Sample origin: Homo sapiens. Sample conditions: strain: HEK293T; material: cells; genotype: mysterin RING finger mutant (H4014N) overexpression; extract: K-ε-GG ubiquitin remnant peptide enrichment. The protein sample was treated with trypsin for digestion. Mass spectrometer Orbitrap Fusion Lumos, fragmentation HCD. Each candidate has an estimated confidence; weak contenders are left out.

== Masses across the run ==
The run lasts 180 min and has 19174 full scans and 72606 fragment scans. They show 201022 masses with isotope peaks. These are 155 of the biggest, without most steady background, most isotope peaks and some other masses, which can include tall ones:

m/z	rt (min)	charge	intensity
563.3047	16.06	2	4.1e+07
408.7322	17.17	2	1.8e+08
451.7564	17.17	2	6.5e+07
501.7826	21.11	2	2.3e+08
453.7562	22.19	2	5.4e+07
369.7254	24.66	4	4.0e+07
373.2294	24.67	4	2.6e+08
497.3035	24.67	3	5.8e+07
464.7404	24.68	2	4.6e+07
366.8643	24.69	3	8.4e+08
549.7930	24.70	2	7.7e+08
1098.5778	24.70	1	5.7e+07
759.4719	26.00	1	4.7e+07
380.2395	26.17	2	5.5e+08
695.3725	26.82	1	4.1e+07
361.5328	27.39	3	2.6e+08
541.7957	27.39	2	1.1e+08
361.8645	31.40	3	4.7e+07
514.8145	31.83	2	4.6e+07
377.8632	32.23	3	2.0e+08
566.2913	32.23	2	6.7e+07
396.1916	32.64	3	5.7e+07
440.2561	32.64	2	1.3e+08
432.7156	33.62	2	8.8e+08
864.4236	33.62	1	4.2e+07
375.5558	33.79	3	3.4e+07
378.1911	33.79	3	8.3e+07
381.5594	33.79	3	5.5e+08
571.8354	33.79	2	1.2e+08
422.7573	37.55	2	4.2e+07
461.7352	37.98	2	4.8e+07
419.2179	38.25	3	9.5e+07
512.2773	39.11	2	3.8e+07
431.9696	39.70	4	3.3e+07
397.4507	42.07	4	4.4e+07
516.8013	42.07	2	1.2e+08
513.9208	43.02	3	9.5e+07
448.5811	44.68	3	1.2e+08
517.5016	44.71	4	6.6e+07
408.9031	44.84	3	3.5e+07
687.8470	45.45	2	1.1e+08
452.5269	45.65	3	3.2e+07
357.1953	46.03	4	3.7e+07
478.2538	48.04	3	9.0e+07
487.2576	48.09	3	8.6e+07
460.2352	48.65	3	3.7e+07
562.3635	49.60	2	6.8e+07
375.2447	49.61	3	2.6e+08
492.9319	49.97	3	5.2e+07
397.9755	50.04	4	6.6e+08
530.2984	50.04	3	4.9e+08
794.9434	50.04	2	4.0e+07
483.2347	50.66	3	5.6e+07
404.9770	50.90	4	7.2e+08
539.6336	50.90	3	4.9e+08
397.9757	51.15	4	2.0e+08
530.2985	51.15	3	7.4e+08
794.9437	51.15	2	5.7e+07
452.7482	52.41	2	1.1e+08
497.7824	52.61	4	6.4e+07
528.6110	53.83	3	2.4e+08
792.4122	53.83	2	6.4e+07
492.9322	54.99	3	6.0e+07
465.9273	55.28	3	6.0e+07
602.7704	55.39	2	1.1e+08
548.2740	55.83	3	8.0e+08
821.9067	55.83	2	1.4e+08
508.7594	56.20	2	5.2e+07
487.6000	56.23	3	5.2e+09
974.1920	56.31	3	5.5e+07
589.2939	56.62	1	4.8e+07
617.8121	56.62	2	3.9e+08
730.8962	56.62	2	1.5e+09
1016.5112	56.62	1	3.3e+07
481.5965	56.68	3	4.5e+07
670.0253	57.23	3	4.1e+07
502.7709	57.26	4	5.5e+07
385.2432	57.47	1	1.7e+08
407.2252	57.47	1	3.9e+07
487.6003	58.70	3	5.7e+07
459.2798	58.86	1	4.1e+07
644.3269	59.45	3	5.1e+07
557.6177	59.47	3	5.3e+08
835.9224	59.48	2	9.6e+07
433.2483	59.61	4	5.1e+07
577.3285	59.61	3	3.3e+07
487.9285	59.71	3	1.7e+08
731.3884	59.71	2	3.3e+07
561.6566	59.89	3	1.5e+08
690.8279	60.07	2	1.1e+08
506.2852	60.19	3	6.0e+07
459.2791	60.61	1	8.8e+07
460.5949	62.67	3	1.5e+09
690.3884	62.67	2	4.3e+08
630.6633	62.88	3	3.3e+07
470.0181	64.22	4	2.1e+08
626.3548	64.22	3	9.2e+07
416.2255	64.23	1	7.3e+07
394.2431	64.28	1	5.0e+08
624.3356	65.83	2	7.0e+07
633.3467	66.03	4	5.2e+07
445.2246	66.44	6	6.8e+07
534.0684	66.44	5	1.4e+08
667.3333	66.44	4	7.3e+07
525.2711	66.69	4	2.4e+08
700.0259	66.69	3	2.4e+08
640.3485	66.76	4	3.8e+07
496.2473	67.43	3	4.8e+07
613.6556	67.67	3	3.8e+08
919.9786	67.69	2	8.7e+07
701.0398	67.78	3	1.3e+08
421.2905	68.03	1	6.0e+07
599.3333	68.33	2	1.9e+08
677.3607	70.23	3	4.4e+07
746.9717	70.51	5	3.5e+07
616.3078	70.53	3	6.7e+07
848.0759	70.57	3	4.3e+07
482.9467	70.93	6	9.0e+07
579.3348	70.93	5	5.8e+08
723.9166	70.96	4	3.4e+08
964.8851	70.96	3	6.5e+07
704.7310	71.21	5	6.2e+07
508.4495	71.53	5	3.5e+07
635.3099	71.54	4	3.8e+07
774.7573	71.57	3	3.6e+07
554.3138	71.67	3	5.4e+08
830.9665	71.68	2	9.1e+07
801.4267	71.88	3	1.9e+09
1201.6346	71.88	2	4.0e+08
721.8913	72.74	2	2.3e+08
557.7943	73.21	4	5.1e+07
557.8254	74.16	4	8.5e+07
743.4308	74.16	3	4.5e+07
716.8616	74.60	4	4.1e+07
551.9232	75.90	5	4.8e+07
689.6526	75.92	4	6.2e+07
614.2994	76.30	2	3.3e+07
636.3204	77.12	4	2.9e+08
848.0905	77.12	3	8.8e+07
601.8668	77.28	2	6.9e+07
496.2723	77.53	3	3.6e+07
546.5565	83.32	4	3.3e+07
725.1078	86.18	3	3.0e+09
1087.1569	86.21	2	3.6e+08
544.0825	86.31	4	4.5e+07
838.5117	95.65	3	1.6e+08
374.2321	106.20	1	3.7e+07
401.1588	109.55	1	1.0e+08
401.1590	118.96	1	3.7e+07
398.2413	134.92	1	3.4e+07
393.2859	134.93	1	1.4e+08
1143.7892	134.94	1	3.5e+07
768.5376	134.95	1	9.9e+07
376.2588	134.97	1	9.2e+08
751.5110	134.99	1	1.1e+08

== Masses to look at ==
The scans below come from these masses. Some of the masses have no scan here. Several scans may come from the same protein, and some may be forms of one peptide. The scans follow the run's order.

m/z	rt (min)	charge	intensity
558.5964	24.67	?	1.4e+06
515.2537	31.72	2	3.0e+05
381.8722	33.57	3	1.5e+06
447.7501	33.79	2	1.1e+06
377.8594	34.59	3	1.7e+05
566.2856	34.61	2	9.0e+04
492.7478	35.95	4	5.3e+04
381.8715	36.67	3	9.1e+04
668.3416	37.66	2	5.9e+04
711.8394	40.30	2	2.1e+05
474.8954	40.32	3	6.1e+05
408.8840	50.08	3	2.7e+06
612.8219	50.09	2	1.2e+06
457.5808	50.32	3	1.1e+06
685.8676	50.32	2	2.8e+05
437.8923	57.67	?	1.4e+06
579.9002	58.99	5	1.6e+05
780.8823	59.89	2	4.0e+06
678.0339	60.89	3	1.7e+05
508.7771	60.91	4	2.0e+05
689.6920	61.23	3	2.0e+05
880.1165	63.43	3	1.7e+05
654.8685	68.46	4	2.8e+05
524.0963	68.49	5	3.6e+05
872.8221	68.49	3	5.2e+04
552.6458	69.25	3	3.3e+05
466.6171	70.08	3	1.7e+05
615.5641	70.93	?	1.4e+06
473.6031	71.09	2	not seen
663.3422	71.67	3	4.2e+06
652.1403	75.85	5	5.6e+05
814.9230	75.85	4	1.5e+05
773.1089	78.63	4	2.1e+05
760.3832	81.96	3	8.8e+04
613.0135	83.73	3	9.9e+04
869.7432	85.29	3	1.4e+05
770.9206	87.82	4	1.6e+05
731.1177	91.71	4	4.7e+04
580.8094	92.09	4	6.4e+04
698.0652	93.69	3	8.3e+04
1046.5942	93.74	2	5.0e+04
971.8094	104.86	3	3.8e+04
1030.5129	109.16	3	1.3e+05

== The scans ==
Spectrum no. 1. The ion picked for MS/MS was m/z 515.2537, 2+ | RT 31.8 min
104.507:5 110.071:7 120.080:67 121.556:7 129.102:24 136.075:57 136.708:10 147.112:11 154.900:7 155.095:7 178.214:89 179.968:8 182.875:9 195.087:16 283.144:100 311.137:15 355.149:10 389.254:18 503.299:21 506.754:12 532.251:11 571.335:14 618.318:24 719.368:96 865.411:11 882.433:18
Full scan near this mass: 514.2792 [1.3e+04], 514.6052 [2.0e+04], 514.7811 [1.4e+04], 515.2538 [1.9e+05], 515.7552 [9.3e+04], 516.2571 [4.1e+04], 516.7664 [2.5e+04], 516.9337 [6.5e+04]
Candidates, best first:
  FYTDNK[GG]K (0.99)
Protein: Ribosome biogenesis protein WDR12 (WDR12, Q9GZL7)
Matched peaks:
104.507 5 ?
110.071 7 ?
120.080 67 imm(F)
121.556 7 ?
129.102 24 y1-H2O
136.075 57 imm(Y)
136.708 10 ?
147.112 11 y1
154.900 7 ?
155.095 7 ?
178.214 89 ?
179.968 8 ?
182.875 9 ?
195.087 16 ?
283.144 100 a2
311.137 15 b2
355.149 10 ?
389.254 18 y2
503.299 21 y3
506.754 12 ?
532.251 11 ?
571.335 14 ?
618.318 24 y4
719.368 96 y5
865.411 11 y6-NH3
882.433 18 y6

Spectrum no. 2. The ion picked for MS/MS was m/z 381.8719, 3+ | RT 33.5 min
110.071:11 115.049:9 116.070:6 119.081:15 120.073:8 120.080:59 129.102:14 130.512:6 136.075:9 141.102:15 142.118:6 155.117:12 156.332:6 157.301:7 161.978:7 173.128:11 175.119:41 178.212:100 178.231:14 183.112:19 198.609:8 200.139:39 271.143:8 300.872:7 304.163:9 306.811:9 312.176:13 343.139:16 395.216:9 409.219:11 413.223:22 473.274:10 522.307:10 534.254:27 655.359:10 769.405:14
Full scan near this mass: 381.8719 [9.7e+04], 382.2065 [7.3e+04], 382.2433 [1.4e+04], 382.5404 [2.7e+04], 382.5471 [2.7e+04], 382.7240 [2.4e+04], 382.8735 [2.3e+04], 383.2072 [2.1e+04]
Candidates, best first:
  NIFNK[GG]THR (0.99)
Protein: Coatomer subunit zeta-1 (COPZ1, P61923)
Matched peaks:
110.071 11 imm(H)
115.049 9 ?
116.070 6 ?
119.081 15 ?
120.073 8 ?
120.080 59 imm(F)
129.102 14 ?
130.512 6 ?
136.075 9 ?
141.102 15 ?
142.118 6 ?
155.117 12 ?
156.332 6 ?
157.301 7 ?
161.978 7 ?
173.128 11 ?
175.119 41 y1
178.212 100 ?
178.231 14 ?
183.112 19 ?
198.609 8 ?
200.139 39 a2
271.143 8 ?
300.872 7 ?
304.163 9 ?
306.811 9 ?
312.176 13 y2
343.139 16 ?
395.216 9 y3-H2O
409.219 11 ?
413.223 22 y3
473.274 10 ?
522.307 10 ?
534.254 27 ?
655.359 10 y4
769.405 14 y5

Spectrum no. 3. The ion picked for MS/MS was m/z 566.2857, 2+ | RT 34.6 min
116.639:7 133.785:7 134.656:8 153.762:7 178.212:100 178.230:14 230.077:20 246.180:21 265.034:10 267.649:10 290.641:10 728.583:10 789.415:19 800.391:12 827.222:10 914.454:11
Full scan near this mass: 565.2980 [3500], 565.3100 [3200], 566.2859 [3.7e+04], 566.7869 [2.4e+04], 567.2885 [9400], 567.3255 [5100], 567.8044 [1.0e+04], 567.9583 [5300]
Candidates, best first:
  NDLEK[GG]GDVK (0.90)
Protein: Coatomer subunit beta (COPB1, P53618)
Matched peaks:
116.639 7 ?
133.785 7 ?
134.656 8 ?
153.762 7 ?
178.212 100 ?
178.230 14 ?
230.077 20 b2
246.180 21 y2
265.034 10 ?
267.649 10 ?
290.641 10 ?
728.583 10 ?
789.415 19 y6
800.391 12 ?
827.222 10 ?
914.454 11 ?

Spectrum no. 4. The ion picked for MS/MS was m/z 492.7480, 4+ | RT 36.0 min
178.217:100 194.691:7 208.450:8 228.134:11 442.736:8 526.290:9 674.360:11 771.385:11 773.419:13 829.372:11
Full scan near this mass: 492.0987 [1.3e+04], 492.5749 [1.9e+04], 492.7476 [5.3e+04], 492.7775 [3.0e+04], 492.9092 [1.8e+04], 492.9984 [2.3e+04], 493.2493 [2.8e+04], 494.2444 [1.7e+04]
Candidates, best first:
  VQAQK[GG]FSHVAGDSSHQK (0.60)
  anything else (0.40)
Protein: Centrosomal protein of 135 kDa (CEP135, Q66GS9), if the peptide is right
Matched peaks:
178.217 100 ?
194.691 7 ?
208.450 8 ?
228.134 11 b2
442.736 8 ?
526.290 9 ?
674.360 11 ?
771.385 11 y13(2+)
773.419 13 ?
829.372 11 y8

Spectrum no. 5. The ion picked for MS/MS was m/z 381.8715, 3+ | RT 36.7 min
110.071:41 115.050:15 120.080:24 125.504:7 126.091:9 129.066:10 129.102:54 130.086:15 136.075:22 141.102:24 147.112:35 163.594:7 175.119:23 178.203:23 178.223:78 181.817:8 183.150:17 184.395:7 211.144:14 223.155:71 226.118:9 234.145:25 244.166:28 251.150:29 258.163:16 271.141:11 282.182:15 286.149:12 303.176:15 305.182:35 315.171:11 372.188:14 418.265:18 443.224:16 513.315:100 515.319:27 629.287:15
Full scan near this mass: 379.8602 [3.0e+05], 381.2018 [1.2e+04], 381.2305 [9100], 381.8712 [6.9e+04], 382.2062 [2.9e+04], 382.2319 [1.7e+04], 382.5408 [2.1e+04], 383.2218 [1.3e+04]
Candidates, best first:
  K[GG]EAADPLASK (0.99)
Protein: Coatomer subunit beta (COPB1, P53618)
Matched peaks:
110.071 41 ?
115.050 15 ?
120.080 24 ?
125.504 7 ?
126.091 9 ?
129.066 10 ?
129.102 54 y1-H2O
130.086 15 y1-NH3
136.075 22 ?
141.102 24 ?
147.112 35 y1
163.594 7 ?
175.119 23 ?
178.203 23 ?
178.223 78 ?
181.817 8 ?
183.150 17 ?
184.395 7 ?
211.144 14 ?
223.155 71 ?
226.118 9 ?
234.145 25 y2
244.166 28 ?
251.150 29 ?
258.163 16 y5(2+)
271.141 11 ?
282.182 15 int PLA
286.149 12 ?
303.176 15 ?
305.182 35 y3
315.171 11 ?
372.188 14 b2
418.265 18 y4
443.224 16 b3
513.315 100 ?
515.319 27 y5
629.287 15 b5

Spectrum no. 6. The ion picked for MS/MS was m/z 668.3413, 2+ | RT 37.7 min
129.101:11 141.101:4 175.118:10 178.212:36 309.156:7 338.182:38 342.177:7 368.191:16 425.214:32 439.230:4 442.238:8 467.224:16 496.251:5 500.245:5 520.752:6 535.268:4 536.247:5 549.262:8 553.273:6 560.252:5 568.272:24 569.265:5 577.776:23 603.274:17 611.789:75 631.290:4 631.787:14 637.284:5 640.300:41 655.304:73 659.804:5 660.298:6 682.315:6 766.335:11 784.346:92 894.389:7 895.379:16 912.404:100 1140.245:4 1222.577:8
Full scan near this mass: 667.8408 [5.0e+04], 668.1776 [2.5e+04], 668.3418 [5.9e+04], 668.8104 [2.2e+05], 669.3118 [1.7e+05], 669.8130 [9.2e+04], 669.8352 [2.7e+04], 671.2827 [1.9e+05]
Candidates, best first: none found

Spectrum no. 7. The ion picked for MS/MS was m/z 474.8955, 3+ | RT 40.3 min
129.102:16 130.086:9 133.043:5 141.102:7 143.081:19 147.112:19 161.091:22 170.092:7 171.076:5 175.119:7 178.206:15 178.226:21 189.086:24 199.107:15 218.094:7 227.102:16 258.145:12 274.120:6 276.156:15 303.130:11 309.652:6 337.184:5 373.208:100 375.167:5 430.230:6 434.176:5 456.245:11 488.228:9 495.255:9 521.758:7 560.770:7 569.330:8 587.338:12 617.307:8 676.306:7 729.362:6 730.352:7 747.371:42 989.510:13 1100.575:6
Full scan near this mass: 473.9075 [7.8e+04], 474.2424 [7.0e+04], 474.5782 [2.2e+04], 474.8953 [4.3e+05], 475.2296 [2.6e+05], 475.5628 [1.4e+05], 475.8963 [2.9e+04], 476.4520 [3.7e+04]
Candidates, best first:
  STNMK[GG]C[Carbamidomethyl]LTPEK (0.99)
Protein: Coatomer subunit beta (COPB1, P53618)
Matched peaks:
129.102 16 y1-H2O
130.086 9 y1-NH3
133.043 5 imm(C(cam))
141.102 7 ?
143.081 19 ?
147.112 19 y1
161.091 22 a2
170.092 7 ?
171.076 5 b2-H2O
175.119 7 ?
178.206 15 ?
178.226 21 ?
189.086 24 b2
199.107 15 int TP
218.094 7 ?
227.102 16 int PE
258.145 12 y2-H2O
274.120 6 int C[Carbamidomethyl]L
276.156 15 y2
303.130 11 b3
309.652 6 ?
337.184 5 ?
373.208 100 y3
375.167 5 int C[Carbamidomethyl]LT
430.230 6 ?
434.176 5 b4
456.245 11 y4-H2O
488.228 9 int NMK[GG]
495.255 9 y7(2+)
521.758 7 ?
560.770 7 y8(2+)
569.330 8 y5-H2O
587.338 12 y5
617.307 8 int K[GG]C[Carbamidomethyl]LT
676.306 7 b5
729.362 6 y6-H2O
730.352 7 y6-NH3
747.371 42 y6
989.510 13 y7
1100.575 6 ?

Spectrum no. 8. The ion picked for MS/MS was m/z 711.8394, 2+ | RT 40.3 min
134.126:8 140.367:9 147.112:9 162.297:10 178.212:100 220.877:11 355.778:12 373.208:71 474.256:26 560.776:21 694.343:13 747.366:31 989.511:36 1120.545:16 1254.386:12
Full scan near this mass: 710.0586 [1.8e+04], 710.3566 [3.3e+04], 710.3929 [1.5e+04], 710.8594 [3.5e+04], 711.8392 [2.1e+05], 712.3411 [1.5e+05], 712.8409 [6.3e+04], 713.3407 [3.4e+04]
The same neutral mass as scan 7, in a different charge state and at about the same time. Shared peaks include scan 7's y1, y3, y6, y7 and y8(2+).
Candidates, best first:
  STNMK[GG]C[Carbamidomethyl]LTPEK (0.99)
Protein: Coatomer subunit beta (COPB1, P53618)
Matched peaks:
134.126 8 ?
140.367 9 ?
147.112 9 y1
162.297 10 ?
178.212 100 ?
220.877 11 ?
355.778 12 ?
373.208 71 y3
474.256 26 y4
560.776 21 y8(2+)
694.343 13 ?
747.366 31 y6
989.511 36 y7
1120.545 16 y8
1254.386 12 ?

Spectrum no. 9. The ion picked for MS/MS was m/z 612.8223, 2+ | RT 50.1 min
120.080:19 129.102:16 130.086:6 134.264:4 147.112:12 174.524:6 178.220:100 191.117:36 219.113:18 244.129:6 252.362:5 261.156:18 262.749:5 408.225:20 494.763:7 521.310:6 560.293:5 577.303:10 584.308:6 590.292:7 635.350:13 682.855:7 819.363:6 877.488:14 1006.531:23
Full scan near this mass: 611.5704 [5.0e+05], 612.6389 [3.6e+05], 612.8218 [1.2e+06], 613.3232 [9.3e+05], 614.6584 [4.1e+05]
Candidates, best first:
  AFEK[GG]NIFNK (0.99)
Protein: Coatomer subunit zeta-1 (COPZ1, P61923)
Matched peaks:
120.080 19 imm(F)
129.102 16 y1-H2O
130.086 6 y1-NH3
134.264 4 ?
147.112 12 y1
174.524 6 ?
178.220 100 ?
191.117 36 a2
219.113 18 b2
244.129 6 y2-NH3
252.362 5 ?
261.156 18 y2
262.749 5 ?
408.225 20 y3
494.763 7 y7-H2O(2+)
521.310 6 y4
560.293 5 ?
577.303 10 y8(2+)
584.308 6 ?
590.292 7 b4
635.350 13 y5
682.855 7 ?
819.363 6 ?
877.488 14 y6
1006.531 23 y7

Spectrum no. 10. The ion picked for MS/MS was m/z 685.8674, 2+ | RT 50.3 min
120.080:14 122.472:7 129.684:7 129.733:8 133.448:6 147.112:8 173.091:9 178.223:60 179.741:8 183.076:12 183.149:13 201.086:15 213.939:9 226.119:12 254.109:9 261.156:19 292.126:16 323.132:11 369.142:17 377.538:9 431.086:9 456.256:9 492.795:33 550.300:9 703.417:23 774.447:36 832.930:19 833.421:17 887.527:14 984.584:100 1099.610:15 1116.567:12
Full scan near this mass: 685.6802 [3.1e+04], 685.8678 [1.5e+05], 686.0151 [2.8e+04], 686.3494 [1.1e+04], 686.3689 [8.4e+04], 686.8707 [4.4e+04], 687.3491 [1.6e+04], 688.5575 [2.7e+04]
Candidates, best first:
  EAADPLASK[GG]LNK (0.90)
  EAADPLASKLNK[GG] (0.05)
Protein: Coatomer subunit beta (COPB1, P53618)
Matched peaks under the best match:
120.080 14 ?
122.472 7 ?
129.684 7 ?
129.733 8 ?
133.448 6 ?
147.112 8 y1
173.091 9 a2
178.223 60 ?
179.741 8 ?
183.076 12 b2-H2O
183.149 13 ?
201.086 15 b2
213.939 9 ?
226.119 12 ?
254.109 9 b3-H2O
261.156 19 y2
292.126 16 ?
323.132 11 ?
369.142 17 b4-H2O
377.538 9 ?
431.086 9 ?
456.256 9 ?
492.795 33 y8(2+)
550.300 9 ?
703.417 23 y5
774.447 36 y6
832.930 19 ?
833.421 17 ?
887.527 14 y7
984.584 100 y8
1099.610 15 y9
1116.567 12 ?

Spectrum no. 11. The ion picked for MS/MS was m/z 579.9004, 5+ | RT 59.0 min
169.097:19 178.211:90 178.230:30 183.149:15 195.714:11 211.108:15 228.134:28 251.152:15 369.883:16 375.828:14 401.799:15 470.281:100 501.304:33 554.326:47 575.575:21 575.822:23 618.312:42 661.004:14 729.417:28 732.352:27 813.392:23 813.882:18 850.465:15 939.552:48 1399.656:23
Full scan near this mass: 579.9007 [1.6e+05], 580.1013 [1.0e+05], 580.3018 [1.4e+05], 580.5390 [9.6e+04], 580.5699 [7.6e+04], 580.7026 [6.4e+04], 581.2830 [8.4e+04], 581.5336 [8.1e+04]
Candidates, best first:
  VQYK[GG]SNC[Carbamidomethyl]KPSTFAYPAPLEVPKEK (0.50)
  VQYKSNC[Carbamidomethyl]K[GG]PSTFAYPAPLEVPKEK (0.40)
Protein: 26S proteasome non-ATPase regulatory subunit 1 (PSMD1, Q99460)
Matched peaks under the best match:
169.097 19 int PA
178.211 90 ?
178.230 30 ?
183.149 15 ?
195.714 11 ?
211.108 15 b2-NH3
228.134 28 b2
251.152 15 y4(2+)
369.883 16 y10(3+)
375.828 14 ?
401.799 15 ?
470.281 100 y8(2+)
501.304 33 y4
554.326 47 y10(2+)
575.575 21 ?
575.822 23 ?
618.312 42 ?
661.004 14 ?
729.417 28 y6
732.352 27 ?
813.392 23 b13(2+)
813.882 18 ?
850.465 15 ?
939.552 48 y8
1399.656 23 ?

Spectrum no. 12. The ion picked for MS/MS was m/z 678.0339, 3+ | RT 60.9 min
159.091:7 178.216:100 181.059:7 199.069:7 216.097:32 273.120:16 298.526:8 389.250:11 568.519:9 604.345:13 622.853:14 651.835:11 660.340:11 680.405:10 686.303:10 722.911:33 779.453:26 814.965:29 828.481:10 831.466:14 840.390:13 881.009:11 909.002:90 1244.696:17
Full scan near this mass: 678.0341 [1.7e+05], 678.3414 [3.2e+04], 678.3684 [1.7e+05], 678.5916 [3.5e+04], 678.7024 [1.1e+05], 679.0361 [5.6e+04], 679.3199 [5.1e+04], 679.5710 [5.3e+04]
Candidates, best first:
  SQGMALSLGDKINLSQK[GG]K (0.90)
  SQGMALSLGDKINLSQKK[GG] (0.05)
Protein: Coatomer subunit beta (COPB1, P53618)
Matched peaks under the best match:
159.091 7 ?
178.216 100 ?
181.059 7 ?
199.069 7 b2-NH3
216.097 32 b2
273.120 16 b3
298.526 8 ?
389.250 11 y2
568.519 9 ?
604.345 13 y4
622.853 14 y10(2+)
651.835 11 ?
660.340 11 ?
680.405 10 ?
686.303 10 ?
722.911 33 y12(2+)
779.453 26 y13(2+)
814.965 29 y14(2+)
828.481 10 ?
831.466 14 y6
840.390 13 ?
881.009 11 ?
909.002 90 y16(2+)
1244.696 17 y10

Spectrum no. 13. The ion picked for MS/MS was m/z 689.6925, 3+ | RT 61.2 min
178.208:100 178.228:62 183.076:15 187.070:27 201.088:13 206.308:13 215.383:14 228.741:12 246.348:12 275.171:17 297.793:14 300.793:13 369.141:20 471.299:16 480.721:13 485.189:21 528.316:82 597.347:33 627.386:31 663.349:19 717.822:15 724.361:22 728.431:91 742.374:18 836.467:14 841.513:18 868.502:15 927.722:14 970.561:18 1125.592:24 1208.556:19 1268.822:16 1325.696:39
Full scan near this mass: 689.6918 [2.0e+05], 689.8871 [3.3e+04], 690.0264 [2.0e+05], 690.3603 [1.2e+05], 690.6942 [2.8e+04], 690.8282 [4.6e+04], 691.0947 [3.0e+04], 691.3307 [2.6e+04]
Candidates, best first:
  EAGELK[GG]PEEEITVGPVQK (0.99)
Protein: Coatomer subunit beta (COPB1, P53618)
Matched peaks:
178.208 100 ?
178.228 62 ?
183.076 15 b2-H2O
187.070 27 int GE
201.088 13 b2
206.308 13 ?
215.383 14 ?
228.741 12 ?
246.348 12 ?
275.171 17 y2
297.793 14 ?
300.793 13 ?
369.141 20 b4-H2O
471.299 16 y4
480.721 13 ?
485.189 21 int PEEE
528.316 82 y5
597.347 33 ?
627.386 31 y6
663.349 19 y12(2+)
717.822 15 ?
724.361 22 b6-H2O
728.431 91 y7
742.374 18 b6
836.467 14 ?
841.513 18 y8
868.502 15 ?
927.722 14 ?
970.561 18 y9
1125.592 24 ?
1208.556 19 b10-H2O
1268.822 16 ?
1325.696 39 y12

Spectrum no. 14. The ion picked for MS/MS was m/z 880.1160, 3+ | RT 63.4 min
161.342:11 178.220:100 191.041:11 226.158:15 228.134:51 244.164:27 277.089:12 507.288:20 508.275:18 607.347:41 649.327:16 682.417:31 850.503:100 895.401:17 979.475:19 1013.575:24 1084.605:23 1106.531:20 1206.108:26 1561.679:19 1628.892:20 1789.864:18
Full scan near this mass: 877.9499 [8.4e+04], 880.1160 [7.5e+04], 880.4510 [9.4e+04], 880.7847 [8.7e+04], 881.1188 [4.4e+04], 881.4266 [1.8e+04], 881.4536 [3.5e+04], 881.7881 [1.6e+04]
Candidates, best first:
  VQYK[GG]SNC[Carbamidomethyl]KPSTFAYPAPLEVPK (0.60)
  VQYKSNC[Carbamidomethyl]K[GG]PSTFAYPAPLEVPK (0.30)
Protein: 26S proteasome non-ATPase regulatory subunit 1 (PSMD1, Q99460)
Matched peaks under the best match:
161.342 11 ?
178.220 100 ?
191.041 11 ?
226.158 15 ?
228.134 51 b2
244.164 27 y2
277.089 12 ?
507.288 20 y9(2+)
508.275 18 int PAPLE
607.347 41 int PAPLEV
649.327 16 ?
682.417 31 y6
850.503 100 y8
895.401 17 ?
979.475 19 ?
1013.575 24 y9
1084.605 23 y10
1106.531 20 ?
1206.108 26 y20(2+)
1561.679 19 ?
1628.892 20 ?
1789.864 18 ?

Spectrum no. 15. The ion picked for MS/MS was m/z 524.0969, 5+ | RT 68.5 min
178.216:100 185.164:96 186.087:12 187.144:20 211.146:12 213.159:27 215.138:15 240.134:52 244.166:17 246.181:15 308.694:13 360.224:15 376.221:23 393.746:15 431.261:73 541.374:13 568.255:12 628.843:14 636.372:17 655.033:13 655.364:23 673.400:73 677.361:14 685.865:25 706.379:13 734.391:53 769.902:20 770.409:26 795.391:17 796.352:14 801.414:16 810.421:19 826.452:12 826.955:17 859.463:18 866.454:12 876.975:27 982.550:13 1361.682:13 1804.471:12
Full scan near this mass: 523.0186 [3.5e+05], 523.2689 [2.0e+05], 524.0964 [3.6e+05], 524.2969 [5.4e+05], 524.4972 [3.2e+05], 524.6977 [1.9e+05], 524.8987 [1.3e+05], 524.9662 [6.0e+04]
Candidates, best first:
  LVEKPSPLTLAPHDFANIK[GG]ANVK (0.99)
Protein: Coatomer subunit beta (COPB1, P53618)
Matched peaks:
178.216 100 ?
185.164 96 a2
186.087 12 int AN
187.144 20 int LT-CO
211.146 12 int PL
213.159 27 b2
215.138 15 int LT
240.134 52 ?
244.166 17 ?
246.181 15 y2
308.694 13 ?
360.224 15 y3
376.221 23 b7(2+)
393.746 15 y6(2+)
431.261 73 y4
541.374 13 ?
568.255 12 int PHDFA
628.843 14 ?
636.372 17 b6-H2O
655.033 13 y17(3+)
655.364 23 y17(3+) iso1
673.400 73 y5
677.361 14 ?
685.865 25 y11(2+)
706.379 13 ?
734.391 53 y12(2+)
769.902 20 y13(2+)
770.409 26 y13(2+) iso1
795.391 17 ?
796.352 14 ?
801.414 16 ?
810.421 19 ?
826.452 12 y14(2+)
826.955 17 y14(2+) iso1
859.463 18 ?
866.454 12 ?
876.975 27 y15(2+)
982.550 13 ?
1361.682 13 ?
1804.471 12 ?

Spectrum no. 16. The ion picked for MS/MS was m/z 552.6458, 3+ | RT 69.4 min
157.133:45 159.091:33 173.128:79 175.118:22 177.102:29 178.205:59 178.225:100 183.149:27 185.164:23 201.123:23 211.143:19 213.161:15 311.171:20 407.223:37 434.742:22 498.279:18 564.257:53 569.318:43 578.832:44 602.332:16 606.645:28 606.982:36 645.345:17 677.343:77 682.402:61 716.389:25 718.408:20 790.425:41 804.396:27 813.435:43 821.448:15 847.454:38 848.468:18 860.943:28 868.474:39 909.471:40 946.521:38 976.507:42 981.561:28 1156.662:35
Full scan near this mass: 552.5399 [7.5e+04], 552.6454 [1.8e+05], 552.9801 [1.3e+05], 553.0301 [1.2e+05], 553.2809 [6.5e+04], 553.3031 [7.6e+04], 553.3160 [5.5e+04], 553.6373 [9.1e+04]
Candidates, best first:
  SLGEIPIVESEIK[GG]K (0.70)
  SLGEIPIVESEIKK[GG] (0.20)
Protein: Coatomer subunit beta (COPB1, P53618)
Matched peaks under the best match:
157.133 45 ?
159.091 33 ?
173.128 79 a2
175.118 22 ?
177.102 29 ?
178.205 59 ?
178.225 100 ?
183.149 27 ?
185.164 23 ?
201.123 23 b2
211.143 19 ?
213.161 15 ?
311.171 20 ?
407.223 37 ?
434.742 22 ?
498.279 18 ?
564.257 53 ?
569.318 43 ?
578.832 44 y9(2+)
602.332 16 ?
606.645 28 ?
606.982 36 ?
645.345 17 ?
677.343 77 ?
682.402 61 ?
716.389 25 ?
718.408 20 y5
790.425 41 ?
804.396 27 ?
813.435 43 ?
821.448 15 ?
847.454 38 y6
848.468 18 ?
860.943 28 ?
868.474 39 ?
909.471 40 ?
946.521 38 y7
976.507 42 ?
981.561 28 ?
1156.662 35 y9
Likely interfering peptide: RVNQAIWLLC[Carbamidomethyl]TGAR [z=3] - 175.12 y1, 498.28 b4, 564.26 y5, 569.32 b5, 677.34 y6, 682.40 b6, 790.43 y7, 868.47 b7, 976.51 y8, 981.56 b8

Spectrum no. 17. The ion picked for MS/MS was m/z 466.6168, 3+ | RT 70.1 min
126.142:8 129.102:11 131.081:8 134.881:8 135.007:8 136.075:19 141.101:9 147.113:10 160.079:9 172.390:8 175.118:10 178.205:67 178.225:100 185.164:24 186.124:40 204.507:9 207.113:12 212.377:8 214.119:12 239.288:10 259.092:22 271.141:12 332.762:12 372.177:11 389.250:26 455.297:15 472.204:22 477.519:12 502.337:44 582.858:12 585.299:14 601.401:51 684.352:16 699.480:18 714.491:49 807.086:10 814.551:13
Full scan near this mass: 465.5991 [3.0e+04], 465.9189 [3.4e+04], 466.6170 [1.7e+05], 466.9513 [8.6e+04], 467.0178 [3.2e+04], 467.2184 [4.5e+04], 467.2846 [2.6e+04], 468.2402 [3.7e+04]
Candidates, best first:
  NVEELVIVLK[GG]K (0.98)
Protein: Coatomer subunit beta (COPB1, P53618)
Matched peaks:
126.142 8 ?
129.102 11 y1-H2O
131.081 8 ?
134.881 8 ?
135.007 8 ?
136.075 19 ?
141.101 9 ?
147.113 10 y1
160.079 9 ?
172.390 8 ?
175.118 10 ?
178.205 67 ?
178.225 100 ?
185.164 24 ?
186.124 40 a2
204.507 9 ?
207.113 12 ?
212.377 8 ?
214.119 12 b2
239.288 10 ?
259.092 22 ?
271.141 12 ?
332.762 12 ?
372.177 11 int EEL
389.250 26 y2
455.297 15 int VLK[GG]
472.204 22 b4
477.519 12 ?
502.337 44 y3
582.858 12 ?
585.299 14 b5
601.401 51 y4
684.352 16 b6
699.480 18 ?
714.491 49 y5
807.086 10 ?
814.551 13 ?

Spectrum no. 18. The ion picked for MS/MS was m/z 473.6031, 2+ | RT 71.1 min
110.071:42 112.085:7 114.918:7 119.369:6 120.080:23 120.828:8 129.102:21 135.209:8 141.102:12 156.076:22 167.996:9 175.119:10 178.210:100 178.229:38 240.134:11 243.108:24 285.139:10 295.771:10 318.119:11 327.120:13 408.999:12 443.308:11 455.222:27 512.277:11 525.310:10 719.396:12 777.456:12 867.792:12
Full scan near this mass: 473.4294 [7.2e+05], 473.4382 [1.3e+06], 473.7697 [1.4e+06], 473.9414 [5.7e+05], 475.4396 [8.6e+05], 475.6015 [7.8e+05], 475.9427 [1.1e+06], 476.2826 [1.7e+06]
Candidates, best first: none found

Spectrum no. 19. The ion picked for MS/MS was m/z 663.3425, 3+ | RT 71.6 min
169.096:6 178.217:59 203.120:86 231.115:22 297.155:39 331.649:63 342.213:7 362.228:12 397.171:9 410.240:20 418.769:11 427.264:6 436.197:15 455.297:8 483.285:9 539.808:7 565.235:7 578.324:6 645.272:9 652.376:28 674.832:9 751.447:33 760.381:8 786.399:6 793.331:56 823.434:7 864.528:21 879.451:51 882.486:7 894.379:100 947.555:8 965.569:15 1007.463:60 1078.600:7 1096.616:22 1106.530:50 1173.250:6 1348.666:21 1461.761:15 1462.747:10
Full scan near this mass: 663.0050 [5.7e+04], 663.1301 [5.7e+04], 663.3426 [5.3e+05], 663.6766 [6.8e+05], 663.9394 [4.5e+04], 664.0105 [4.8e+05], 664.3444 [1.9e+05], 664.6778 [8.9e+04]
Candidates, best first:
  VMPAQLK[GG]VLTMPETC[Carbamidomethyl]R (0.99)
Protein: 26S proteasome non-ATPase regulatory subunit 1 (PSMD1, Q99460)
Matched peaks:
169.096 6 int PA
178.217 59 ?
203.120 86 a2
231.115 22 b2
297.155 39 int PAQ
331.649 63 y5(2+)
342.213 7 int K[GG]V
362.228 12 ?
397.171 9 y6(2+)
410.240 20 int PAQL
418.769 11 ?
427.264 6 ?
436.197 15 y3
455.297 8 int LK[GG]V
483.285 9 ?
539.808 7 ?
565.235 7 y4
578.324 6 ?
645.272 9 ?
652.376 28 int PAQLK[GG]
674.832 9 y10(2+)
751.447 33 int PAQLK[GG]V
760.381 8 ?
786.399 6 y12-H2O(2+)
793.331 56 y6
823.434 7 ?
864.528 21 ?
879.451 51 y14(2+)
882.486 7 b7
894.379 100 y7
947.555 8 ?
965.569 15 ?
1007.463 60 y8
1078.600 7 ?
1096.616 22 ?
1106.530 50 y9
1173.250 6 ?
1348.666 21 y10
1461.761 15 y11
1462.747 10 ?

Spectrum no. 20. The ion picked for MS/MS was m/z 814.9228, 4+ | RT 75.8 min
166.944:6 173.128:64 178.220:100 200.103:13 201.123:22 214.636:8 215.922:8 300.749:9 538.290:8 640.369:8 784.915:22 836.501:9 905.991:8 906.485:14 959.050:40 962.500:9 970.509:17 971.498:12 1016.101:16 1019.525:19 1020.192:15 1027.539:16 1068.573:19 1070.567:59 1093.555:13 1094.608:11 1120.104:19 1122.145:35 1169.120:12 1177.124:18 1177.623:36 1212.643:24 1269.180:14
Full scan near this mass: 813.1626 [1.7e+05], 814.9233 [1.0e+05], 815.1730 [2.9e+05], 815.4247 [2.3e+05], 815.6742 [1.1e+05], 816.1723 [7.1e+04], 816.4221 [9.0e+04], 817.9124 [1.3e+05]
Candidates, best first:
  SIFGEDALANVSIEK[GG]PIHQGPDAAVTGHIR (0.90)
Protein: Coatomer subunit beta (COPB1, P53618)
Matched peaks:
166.944 6 ?
173.128 64 a2
178.220 100 ?
200.103 13 ?
201.123 22 b2
214.636 8 ?
215.922 8 ?
300.749 9 ?
538.290 8 y11-H2O(2+)
640.369 8 ?
784.915 22 y15(2+)
836.501 9 ?
905.991 8 y16(2+)
906.485 14 y16(2+) iso1
959.050 40 ?
962.500 9 ?
970.509 17 y17(2+)
971.498 12 ?
1016.101 16 ?
1019.525 19 y28(3+)
1020.192 15 ?
1027.539 16 ?
1068.573 19 ?
1070.567 59 y19(2+)
1093.555 13 ?
1094.608 11 ?
1120.104 19 y20(2+)
1122.145 35 ?
1169.120 12 ?
1177.124 18 y21(2+)
1177.623 36 y21(2+) iso1
1212.643 24 y22(2+)
1269.180 14 y23(2+)

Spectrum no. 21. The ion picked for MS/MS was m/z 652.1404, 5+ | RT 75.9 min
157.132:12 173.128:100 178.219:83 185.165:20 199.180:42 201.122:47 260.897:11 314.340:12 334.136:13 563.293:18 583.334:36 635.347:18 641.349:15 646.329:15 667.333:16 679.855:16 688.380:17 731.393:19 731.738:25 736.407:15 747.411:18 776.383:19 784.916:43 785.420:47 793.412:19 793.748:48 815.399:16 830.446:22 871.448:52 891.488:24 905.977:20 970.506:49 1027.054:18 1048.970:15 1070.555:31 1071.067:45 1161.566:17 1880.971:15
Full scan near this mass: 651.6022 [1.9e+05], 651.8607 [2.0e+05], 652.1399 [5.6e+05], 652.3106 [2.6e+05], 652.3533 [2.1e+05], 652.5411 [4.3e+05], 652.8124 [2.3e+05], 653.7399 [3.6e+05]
Same neutral mass as scan 20, at another charge and at about the same time. The peaks in common include scan 20's b2, y15(2+), y16(2+), y17(2+) and y19(2+).
Candidates, best first:
  SIFGEDALANVSIEK[GG]PIHQGPDAAVTGHIR (0.90)
Protein: Coatomer subunit beta (COPB1, P53618)
Matched peaks:
157.132 12 ?
173.128 100 a2
178.219 83 ?
185.165 20 ?
199.180 42 ?
201.122 47 b2
260.897 11 ?
314.340 12 ?
334.136 13 int FGE
563.293 18 ?
583.334 36 y5
635.347 18 ?
641.349 15 ?
646.329 15 ?
667.333 16 ?
679.855 16 y13(2+)
688.380 17 ?
731.393 19 ?
731.738 25 ?
736.407 15 y7-NH3
747.411 18 ?
776.383 19 ?
784.916 43 y15(2+)
785.420 47 y15(2+) iso1
793.412 19 ?
793.748 48 ?
815.399 16 b8-H2O
830.446 22 ?
871.448 52 ?
891.488 24 ?
905.977 20 y16(2+)
970.506 49 y17(2+)
1027.054 18 y18(2+)
1048.970 15 ?
1070.555 31 y19(2+)
1071.067 45 ?
1161.566 17 ?
1880.971 15 b17-H2O

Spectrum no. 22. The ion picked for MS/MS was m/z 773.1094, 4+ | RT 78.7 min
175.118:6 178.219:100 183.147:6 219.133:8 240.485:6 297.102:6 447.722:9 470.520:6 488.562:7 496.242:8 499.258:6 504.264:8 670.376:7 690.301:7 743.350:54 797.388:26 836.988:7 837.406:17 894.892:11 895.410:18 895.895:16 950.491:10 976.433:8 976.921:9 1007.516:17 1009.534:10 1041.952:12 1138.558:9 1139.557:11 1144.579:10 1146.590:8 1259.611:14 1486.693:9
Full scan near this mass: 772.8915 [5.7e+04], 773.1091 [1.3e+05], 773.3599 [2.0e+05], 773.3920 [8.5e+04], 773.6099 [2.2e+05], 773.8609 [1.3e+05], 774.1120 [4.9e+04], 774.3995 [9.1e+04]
Candidates, best first:
  YK[GG]VEYPIMYSTDPEN[Deamidated]GHIFNC[Carbamidomethyl]IQR (0.90)
Protein: Glutathione S-transferase 3, mitochondrial (MGST3, O14880)
Matched peaks:
175.118 6 y1
178.219 100 ?
183.147 6 ?
219.133 8 ?
240.485 6 ?
297.102 6 ?
447.722 9 b6(2+)
470.520 6 ?
488.562 7 ?
496.242 8 ?
499.258 6 ?
504.264 8 b7(2+)
670.376 7 ?
690.301 7 ?
743.350 54 y12(2+)
797.388 26 b5
836.988 7 ?
837.406 17 y6
894.892 11 y15(2+)
895.410 18 y22(3+)
895.895 16 ?
950.491 10 y7
976.433 8 y16(2+)
976.921 9 ?
1007.516 17 b7
1009.534 10 ?
1041.952 12 y17(2+)
1138.558 9 b8
1139.557 11 b8 iso1
1144.579 10 y9
1146.590 8 ?
1259.611 14 y10
1486.693 9 ?

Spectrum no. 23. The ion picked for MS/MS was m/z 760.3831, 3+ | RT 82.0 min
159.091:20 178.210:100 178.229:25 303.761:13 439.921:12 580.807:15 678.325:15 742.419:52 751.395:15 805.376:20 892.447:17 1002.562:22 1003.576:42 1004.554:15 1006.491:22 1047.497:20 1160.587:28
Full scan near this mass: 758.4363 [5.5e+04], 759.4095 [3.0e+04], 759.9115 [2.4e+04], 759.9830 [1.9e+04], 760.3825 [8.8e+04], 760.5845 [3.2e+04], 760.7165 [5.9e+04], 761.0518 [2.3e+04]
Candidates, best first:
  AAAQC[Carbamidomethyl]YIDLIIK[GG]ESDNNVK (0.60)
  anything else (0.40)
Protein: Coatomer subunit beta (COPB1, P53618), if the peptide is right
Matched peaks:
159.091 20 ?
178.210 100 ?
178.229 25 ?
303.761 13 ?
439.921 12 ?
580.807 15 y9(2+)
678.325 15 ?
742.419 52 ?
751.395 15 y12(2+)
805.376 20 y7
892.447 17 ?
1002.562 22 ?
1003.576 42 ?
1004.554 15 ?
1006.491 22 ?
1047.497 20 y8
1160.587 28 y9

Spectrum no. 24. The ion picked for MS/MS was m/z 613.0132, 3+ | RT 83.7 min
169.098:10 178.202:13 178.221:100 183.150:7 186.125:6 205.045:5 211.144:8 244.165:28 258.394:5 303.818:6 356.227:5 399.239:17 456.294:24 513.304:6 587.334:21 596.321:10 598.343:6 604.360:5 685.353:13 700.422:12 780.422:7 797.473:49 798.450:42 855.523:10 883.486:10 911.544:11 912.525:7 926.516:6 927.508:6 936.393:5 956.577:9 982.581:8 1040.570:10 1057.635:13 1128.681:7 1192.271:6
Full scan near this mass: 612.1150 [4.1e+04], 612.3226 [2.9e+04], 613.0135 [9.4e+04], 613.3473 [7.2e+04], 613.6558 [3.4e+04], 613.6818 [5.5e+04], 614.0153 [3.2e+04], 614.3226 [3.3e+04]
Candidates, best first:
  LK[GG]EAELLEPLMPAIR (0.99)
Protein: Coatomer subunit beta (COPB1, P53618)
Matched peaks:
169.098 10 ?
178.202 13 ?
178.221 100 ?
183.150 7 ?
186.125 6 ?
205.045 5 ?
211.144 8 ?
244.165 28 ?
258.394 5 ?
303.818 6 ?
356.227 5 b2
399.239 17 y7(2+)
456.294 24 y4
513.304 6 ?
587.334 21 y5
596.321 10 ?
598.343 6 ?
604.360 5 ?
685.353 13 b5
700.422 12 y6
780.422 7 b6-H2O
797.473 49 y7
798.450 42 ?
855.523 10 ?
883.486 10 ?
911.544 11 ?
912.525 7 ?
926.516 6 y8
927.508 6 ?
936.393 5 ?
956.577 9 ?
982.581 8 ?
1040.570 10 b8
1057.635 13 ?
1128.681 7 ?
1192.271 6 ?

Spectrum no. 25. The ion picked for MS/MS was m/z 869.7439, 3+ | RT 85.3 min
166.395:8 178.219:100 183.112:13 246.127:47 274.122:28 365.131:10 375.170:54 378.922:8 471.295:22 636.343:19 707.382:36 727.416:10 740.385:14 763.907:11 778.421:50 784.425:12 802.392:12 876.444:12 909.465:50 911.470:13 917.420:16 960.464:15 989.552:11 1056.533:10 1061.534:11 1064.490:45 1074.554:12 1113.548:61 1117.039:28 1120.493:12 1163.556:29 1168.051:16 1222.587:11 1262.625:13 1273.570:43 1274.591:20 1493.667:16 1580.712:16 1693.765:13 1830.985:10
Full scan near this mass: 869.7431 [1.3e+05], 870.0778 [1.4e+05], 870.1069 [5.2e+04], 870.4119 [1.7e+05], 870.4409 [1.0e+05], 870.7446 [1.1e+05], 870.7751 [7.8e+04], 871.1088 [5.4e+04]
Candidates, best first:
  C[Carbamidomethyl]LTPEK[GG]ALSGYC[Carbamidomethyl]GFMAANLYAR (0.99)
Protein: Coatomer subunit beta (COPB1, P53618)
Matched peaks:
166.395 8 ?
178.219 100 ?
183.112 13 ?
246.127 47 a2
274.122 28 b2
365.131 10 int C[Carbamidomethyl]GF
375.170 54 b3
378.922 8 ?
471.295 22 ?
636.343 19 y5
707.382 36 y6
727.416 10 ?
740.385 14 ?
763.907 11 ?
778.421 50 y7
784.425 12 ?
802.392 12 ?
876.444 12 ?
909.465 50 y8
911.470 13 ?
917.420 16 ?
960.464 15 ?
989.552 11 ?
1056.533 10 y9
1061.534 11 ?
1064.490 45 ?
1074.554 12 ?
1113.548 61 y10
1117.039 28 y19(2+)
1120.493 12 ?
1163.556 29 ?
1168.051 16 ?
1222.587 11 ?
1262.625 13 ?
1273.570 43 y11
1274.591 20 ?
1493.667 16 y13
1580.712 16 y14
1693.765 13 y15
1830.985 10 ?

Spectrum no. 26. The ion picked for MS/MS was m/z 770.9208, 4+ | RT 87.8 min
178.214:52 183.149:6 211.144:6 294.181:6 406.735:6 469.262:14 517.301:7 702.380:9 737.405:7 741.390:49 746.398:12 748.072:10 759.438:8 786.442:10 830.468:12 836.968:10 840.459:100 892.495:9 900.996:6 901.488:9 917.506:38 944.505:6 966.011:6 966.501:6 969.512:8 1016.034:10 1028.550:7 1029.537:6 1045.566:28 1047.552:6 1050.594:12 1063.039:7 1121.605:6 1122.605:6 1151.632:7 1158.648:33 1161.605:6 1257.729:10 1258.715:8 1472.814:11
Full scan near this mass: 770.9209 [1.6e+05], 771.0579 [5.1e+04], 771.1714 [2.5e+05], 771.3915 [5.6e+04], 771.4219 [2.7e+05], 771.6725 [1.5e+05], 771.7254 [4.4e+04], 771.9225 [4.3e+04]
Candidates, best first:
  VALRGEDVPLTEQTVSQVLQSAK[GG]EQIK (0.99)
Protein: Coatomer subunit zeta-1 (COPZ1, P61923)
Matched peaks:
178.214 52 ?
183.149 6 int PL-CO
211.144 6 int PL
294.181 6 ?
406.735 6 y6-H2O(2+)
469.262 14 b9(2+)
517.301 7 y4
702.380 9 ?
737.405 7 ?
741.390 49 b7
746.398 12 b14-H2O(2+)
748.072 10 ?
759.438 8 y5
786.442 10 y13(2+)
830.468 12 y6
836.968 10 y14(2+)
840.459 100 b8
892.495 9 ?
900.996 6 y15(2+)
901.488 9 ?
917.506 38 y7
944.505 6 ?
966.011 6 ?
966.501 6 ?
969.512 8 ?
1016.034 10 y17(2+)
1028.550 7 y8-NH3
1029.537 6 ?
1045.566 28 y8
1047.552 6 ?
1050.594 12 b10
1063.039 7 ?
1121.605 6 ?
1122.605 6 ?
1151.632 7 b11
1158.648 33 y9
1161.605 6 b22(2+)
1257.729 10 y10
1258.715 8 ?
1472.814 11 y12

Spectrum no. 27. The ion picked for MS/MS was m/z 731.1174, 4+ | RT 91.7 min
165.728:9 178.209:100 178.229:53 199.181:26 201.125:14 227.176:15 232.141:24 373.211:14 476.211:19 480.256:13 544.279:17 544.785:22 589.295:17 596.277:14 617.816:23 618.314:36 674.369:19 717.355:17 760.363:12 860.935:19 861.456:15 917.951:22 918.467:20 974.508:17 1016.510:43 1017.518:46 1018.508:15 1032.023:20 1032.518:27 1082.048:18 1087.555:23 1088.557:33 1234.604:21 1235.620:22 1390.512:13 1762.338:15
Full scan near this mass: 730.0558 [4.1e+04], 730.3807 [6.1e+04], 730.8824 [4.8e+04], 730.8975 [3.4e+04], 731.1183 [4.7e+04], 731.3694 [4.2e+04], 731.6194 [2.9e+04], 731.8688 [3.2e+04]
Candidates, best first:
  VTVNTNMVDLNDYLQHILK[GG]STNM[Oxidation]K (0.80)
  VTVNTNMVDLNDYLQIHLK[GG]STNM[Oxidation]K (0.05)
  anything else (0.15)
Protein: Coatomer subunit beta (COPB1, P53618), if the peptide is right
Matched peaks under the best match:
165.728 9 ?
178.209 100 ?
178.229 53 ?
199.181 26 ?
201.125 14 b2
227.176 15 ?
232.141 24 ?
373.211 14 ?
476.211 19 ?
480.256 13 ?
544.279 17 ?
544.785 22 ?
589.295 17 ?
596.277 14 y5
617.816 23 ?
618.314 36 ?
674.369 19 ?
717.355 17 ?
760.363 12 b7
860.935 19 y13(2+)
861.456 15 ?
917.951 22 ?
918.467 20 ?
974.508 17 y15(2+)
1016.510 43 ?
1017.518 46 ?
1018.508 15 ?
1032.023 20 y16(2+)
1032.518 27 y16(2+) iso1
1082.048 18 ?
1087.555 23 b10
1088.557 33 ?
1234.604 21 ?
1235.620 22 ?
1390.512 13 ?
1762.338 15 ?

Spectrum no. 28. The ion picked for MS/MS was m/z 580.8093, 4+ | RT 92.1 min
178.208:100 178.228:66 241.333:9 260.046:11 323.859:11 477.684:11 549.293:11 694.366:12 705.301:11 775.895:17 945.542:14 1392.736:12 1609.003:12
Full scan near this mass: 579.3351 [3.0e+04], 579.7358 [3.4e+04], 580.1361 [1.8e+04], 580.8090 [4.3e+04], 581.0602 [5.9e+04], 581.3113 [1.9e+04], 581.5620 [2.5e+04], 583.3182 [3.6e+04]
Candidates, best first:
  DK[GG]LSVLYNEAQEELSALRK (0.60)
  anything else (0.40)
Protein: Centrosomal protein of 135 kDa (CEP135, Q66GS9), if the peptide is right
Matched peaks:
178.208 100 ?
178.228 66 ?
241.333 9 ?
260.046 11 ?
323.859 11 ?
477.684 11 ?
549.293 11 ?
694.366 12 y12(2+)
705.301 11 ?
775.895 17 y13(2+)
945.542 14 y8
1392.736 12 ?
1609.003 12 ?

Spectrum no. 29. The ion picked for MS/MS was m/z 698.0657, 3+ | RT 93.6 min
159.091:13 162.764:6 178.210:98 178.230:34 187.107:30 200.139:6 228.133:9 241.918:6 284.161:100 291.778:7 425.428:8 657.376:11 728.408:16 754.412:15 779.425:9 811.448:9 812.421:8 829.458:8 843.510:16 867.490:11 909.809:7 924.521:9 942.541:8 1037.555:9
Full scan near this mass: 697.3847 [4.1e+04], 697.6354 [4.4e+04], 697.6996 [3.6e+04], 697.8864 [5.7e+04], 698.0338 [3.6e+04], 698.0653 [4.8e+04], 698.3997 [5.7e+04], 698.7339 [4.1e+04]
Candidates, best first:
  QVLLGDQIPK[GG]FAVATLPPA (0.90)
Protein: Proteasome subunit beta type-6 (PSMB6, P28072)
Matched peaks:
159.091 13 ?
162.764 6 ?
178.210 98 ?
178.230 34 ?
187.107 30 y2
200.139 6 a2
228.133 9 b2
241.918 6 ?
284.161 100 y3
291.778 7 ?
425.428 8 ?
657.376 11 ?
728.408 16 int PK[GG]FAVA
754.412 15 b7
779.425 9 ?
811.448 9 ?
812.421 8 ?
829.458 8 ?
843.510 16 ?
867.490 11 b8
909.809 7 ?
924.521 9 y17-NH3(2+)
942.541 8 ?
1037.555 9 ?

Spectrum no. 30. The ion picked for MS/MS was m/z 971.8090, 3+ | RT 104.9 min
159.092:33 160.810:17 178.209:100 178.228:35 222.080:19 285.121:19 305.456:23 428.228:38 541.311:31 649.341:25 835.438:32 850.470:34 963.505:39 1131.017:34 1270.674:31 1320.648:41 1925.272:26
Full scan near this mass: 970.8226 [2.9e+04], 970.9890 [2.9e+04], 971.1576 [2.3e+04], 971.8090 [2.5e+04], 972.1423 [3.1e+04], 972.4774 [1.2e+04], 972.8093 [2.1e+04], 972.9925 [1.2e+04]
Candidates, best first:
  GALWILGEYC[Carbamidomethyl]STK[GG]EDIQSVMTEIR (0.90)
Protein: Coatomer subunit beta (COPB1, P53618)
Matched peaks:
159.092 33 imm(W)
160.810 17 ?
178.209 100 ?
178.228 35 ?
222.080 19 ?
285.121 19 ?
305.456 23 ?
428.228 38 b4
541.311 31 b5
649.341 25 y5
835.438 32 y7
850.470 34 ?
963.505 39 y8
1131.017 34 ?
1270.674 31 ?
1320.648 41 y11
1925.272 26 ?

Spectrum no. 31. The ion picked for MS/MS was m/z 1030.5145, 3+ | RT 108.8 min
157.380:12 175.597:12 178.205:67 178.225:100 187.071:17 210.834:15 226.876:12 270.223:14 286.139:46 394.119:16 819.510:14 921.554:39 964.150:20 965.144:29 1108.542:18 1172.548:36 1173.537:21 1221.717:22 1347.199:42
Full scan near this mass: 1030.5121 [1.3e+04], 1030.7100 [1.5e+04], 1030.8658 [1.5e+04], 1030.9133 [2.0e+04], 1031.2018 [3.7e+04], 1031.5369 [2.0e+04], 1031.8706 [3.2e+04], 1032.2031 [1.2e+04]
Candidates, best first: no confident match

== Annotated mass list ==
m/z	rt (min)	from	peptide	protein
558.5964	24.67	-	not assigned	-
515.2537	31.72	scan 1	FYTDNK[GG]K	WDR12
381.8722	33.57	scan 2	NIFNK[GG]THR	COPZ1
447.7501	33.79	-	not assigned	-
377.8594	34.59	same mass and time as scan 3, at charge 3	NDLEK[GG]GDVK	COPB1
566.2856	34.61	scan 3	NDLEK[GG]GDVK	COPB1
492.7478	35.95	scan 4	VQAQK[GG]FSHVAGDSSHQK (uncertain)	CEP135, if the peptide is right
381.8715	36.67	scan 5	K[GG]EAADPLASK	COPB1
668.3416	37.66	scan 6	not assigned	-
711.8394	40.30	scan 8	STNMK[GG]C[Carbamidomethyl]LTPEK	COPB1
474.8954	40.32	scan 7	STNMK[GG]C[Carbamidomethyl]LTPEK	COPB1
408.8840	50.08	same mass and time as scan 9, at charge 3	AFEK[GG]NIFNK	COPZ1
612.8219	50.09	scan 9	AFEK[GG]NIFNK	COPZ1
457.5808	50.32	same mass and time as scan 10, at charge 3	EAADPLASK[GG]LNK (site uncertain)	COPB1
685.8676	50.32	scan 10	EAADPLASK[GG]LNK (site uncertain)	COPB1
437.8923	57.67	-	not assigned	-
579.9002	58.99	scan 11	VQYK[GG]SNC[Carbamidomethyl]KPSTFAYPAPLEVPKEK (site uncertain)	PSMD1
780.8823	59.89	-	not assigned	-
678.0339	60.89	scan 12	SQGMALSLGDKINLSQK[GG]K (site uncertain)	COPB1
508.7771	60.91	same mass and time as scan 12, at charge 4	SQGMALSLGDKINLSQK[GG]K (site uncertain)	COPB1
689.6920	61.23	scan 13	EAGELK[GG]PEEEITVGPVQK	COPB1
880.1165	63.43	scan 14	VQYK[GG]SNC[Carbamidomethyl]KPSTFAYPAPLEVPK (site uncertain)	PSMD1
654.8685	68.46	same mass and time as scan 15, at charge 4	LVEKPSPLTLAPHDFANIK[GG]ANVK	COPB1
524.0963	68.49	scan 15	LVEKPSPLTLAPHDFANIK[GG]ANVK	COPB1
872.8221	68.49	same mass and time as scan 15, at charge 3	LVEKPSPLTLAPHDFANIK[GG]ANVK	COPB1
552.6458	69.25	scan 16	SLGEIPIVESEIK[GG]K (site uncertain)	COPB1
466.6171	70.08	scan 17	NVEELVIVLK[GG]K	COPB1
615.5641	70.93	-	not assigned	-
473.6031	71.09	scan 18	not assigned	-
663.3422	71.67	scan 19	VMPAQLK[GG]VLTMPETC[Carbamidomethyl]R	PSMD1
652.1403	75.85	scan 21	SIFGEDALANVSIEK[GG]PIHQGPDAAVTGHIR	COPB1
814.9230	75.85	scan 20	SIFGEDALANVSIEK[GG]PIHQGPDAAVTGHIR	COPB1
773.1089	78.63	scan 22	YK[GG]VEYPIMYSTDPEN[Deamidated]GHIFNC[Carbamidomethyl]IQR	MGST3
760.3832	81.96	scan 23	AAAQC[Carbamidomethyl]YIDLIIK[GG]ESDNNVK (uncertain)	COPB1, if the peptide is right
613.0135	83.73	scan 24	LK[GG]EAELLEPLMPAIR	COPB1
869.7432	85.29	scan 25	C[Carbamidomethyl]LTPEK[GG]ALSGYC[Carbamidomethyl]GFMAANLYAR	COPB1
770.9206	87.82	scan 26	VALRGEDVPLTEQTVSQVLQSAK[GG]EQIK	COPZ1
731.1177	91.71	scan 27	VTVNTNMVDLNDYLQHILK[GG]STNM[Oxidation]K (uncertain)	COPB1, if the peptide is right
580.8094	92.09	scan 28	DK[GG]LSVLYNEAQEELSALRK (uncertain)	CEP135, if the peptide is right
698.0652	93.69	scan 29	QVLLGDQIPK[GG]FAVATLPPA	PSMB6
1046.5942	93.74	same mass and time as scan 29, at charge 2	QVLLGDQIPK[GG]FAVATLPPA	PSMB6
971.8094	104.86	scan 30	GALWILGEYC[Carbamidomethyl]STK[GG]EDIQSVMTEIR	COPB1
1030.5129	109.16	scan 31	not assigned	-

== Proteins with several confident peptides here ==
- Scans 2, 9 and 26: 3 peptides of Coatomer subunit zeta-1 (COPZ1, P61923). These scans cover residues 43-54 and 146-172 of its 177 residues.
- Scans 3, 5, 7, 8, 10, 12, 13, 15, 16, 17, 20, 21, 24, 25 and 30: 13 peptides of Coatomer subunit beta (COPB1, P53618). These scans cover residues 28-36, 127-141, 352-362, 457-480, 482-513, 703-715, 768-790, 872-928 and 933-950 of its 953 residues. Scans 23 and 27 may belong here too.
- Scans 11, 14 and 19: 3 peptides of 26S proteasome non-ATPase regulatory subunit 1 (PSMD1, Q99460). These scans cover residues 800-823 and 884-899 of its 953 residues.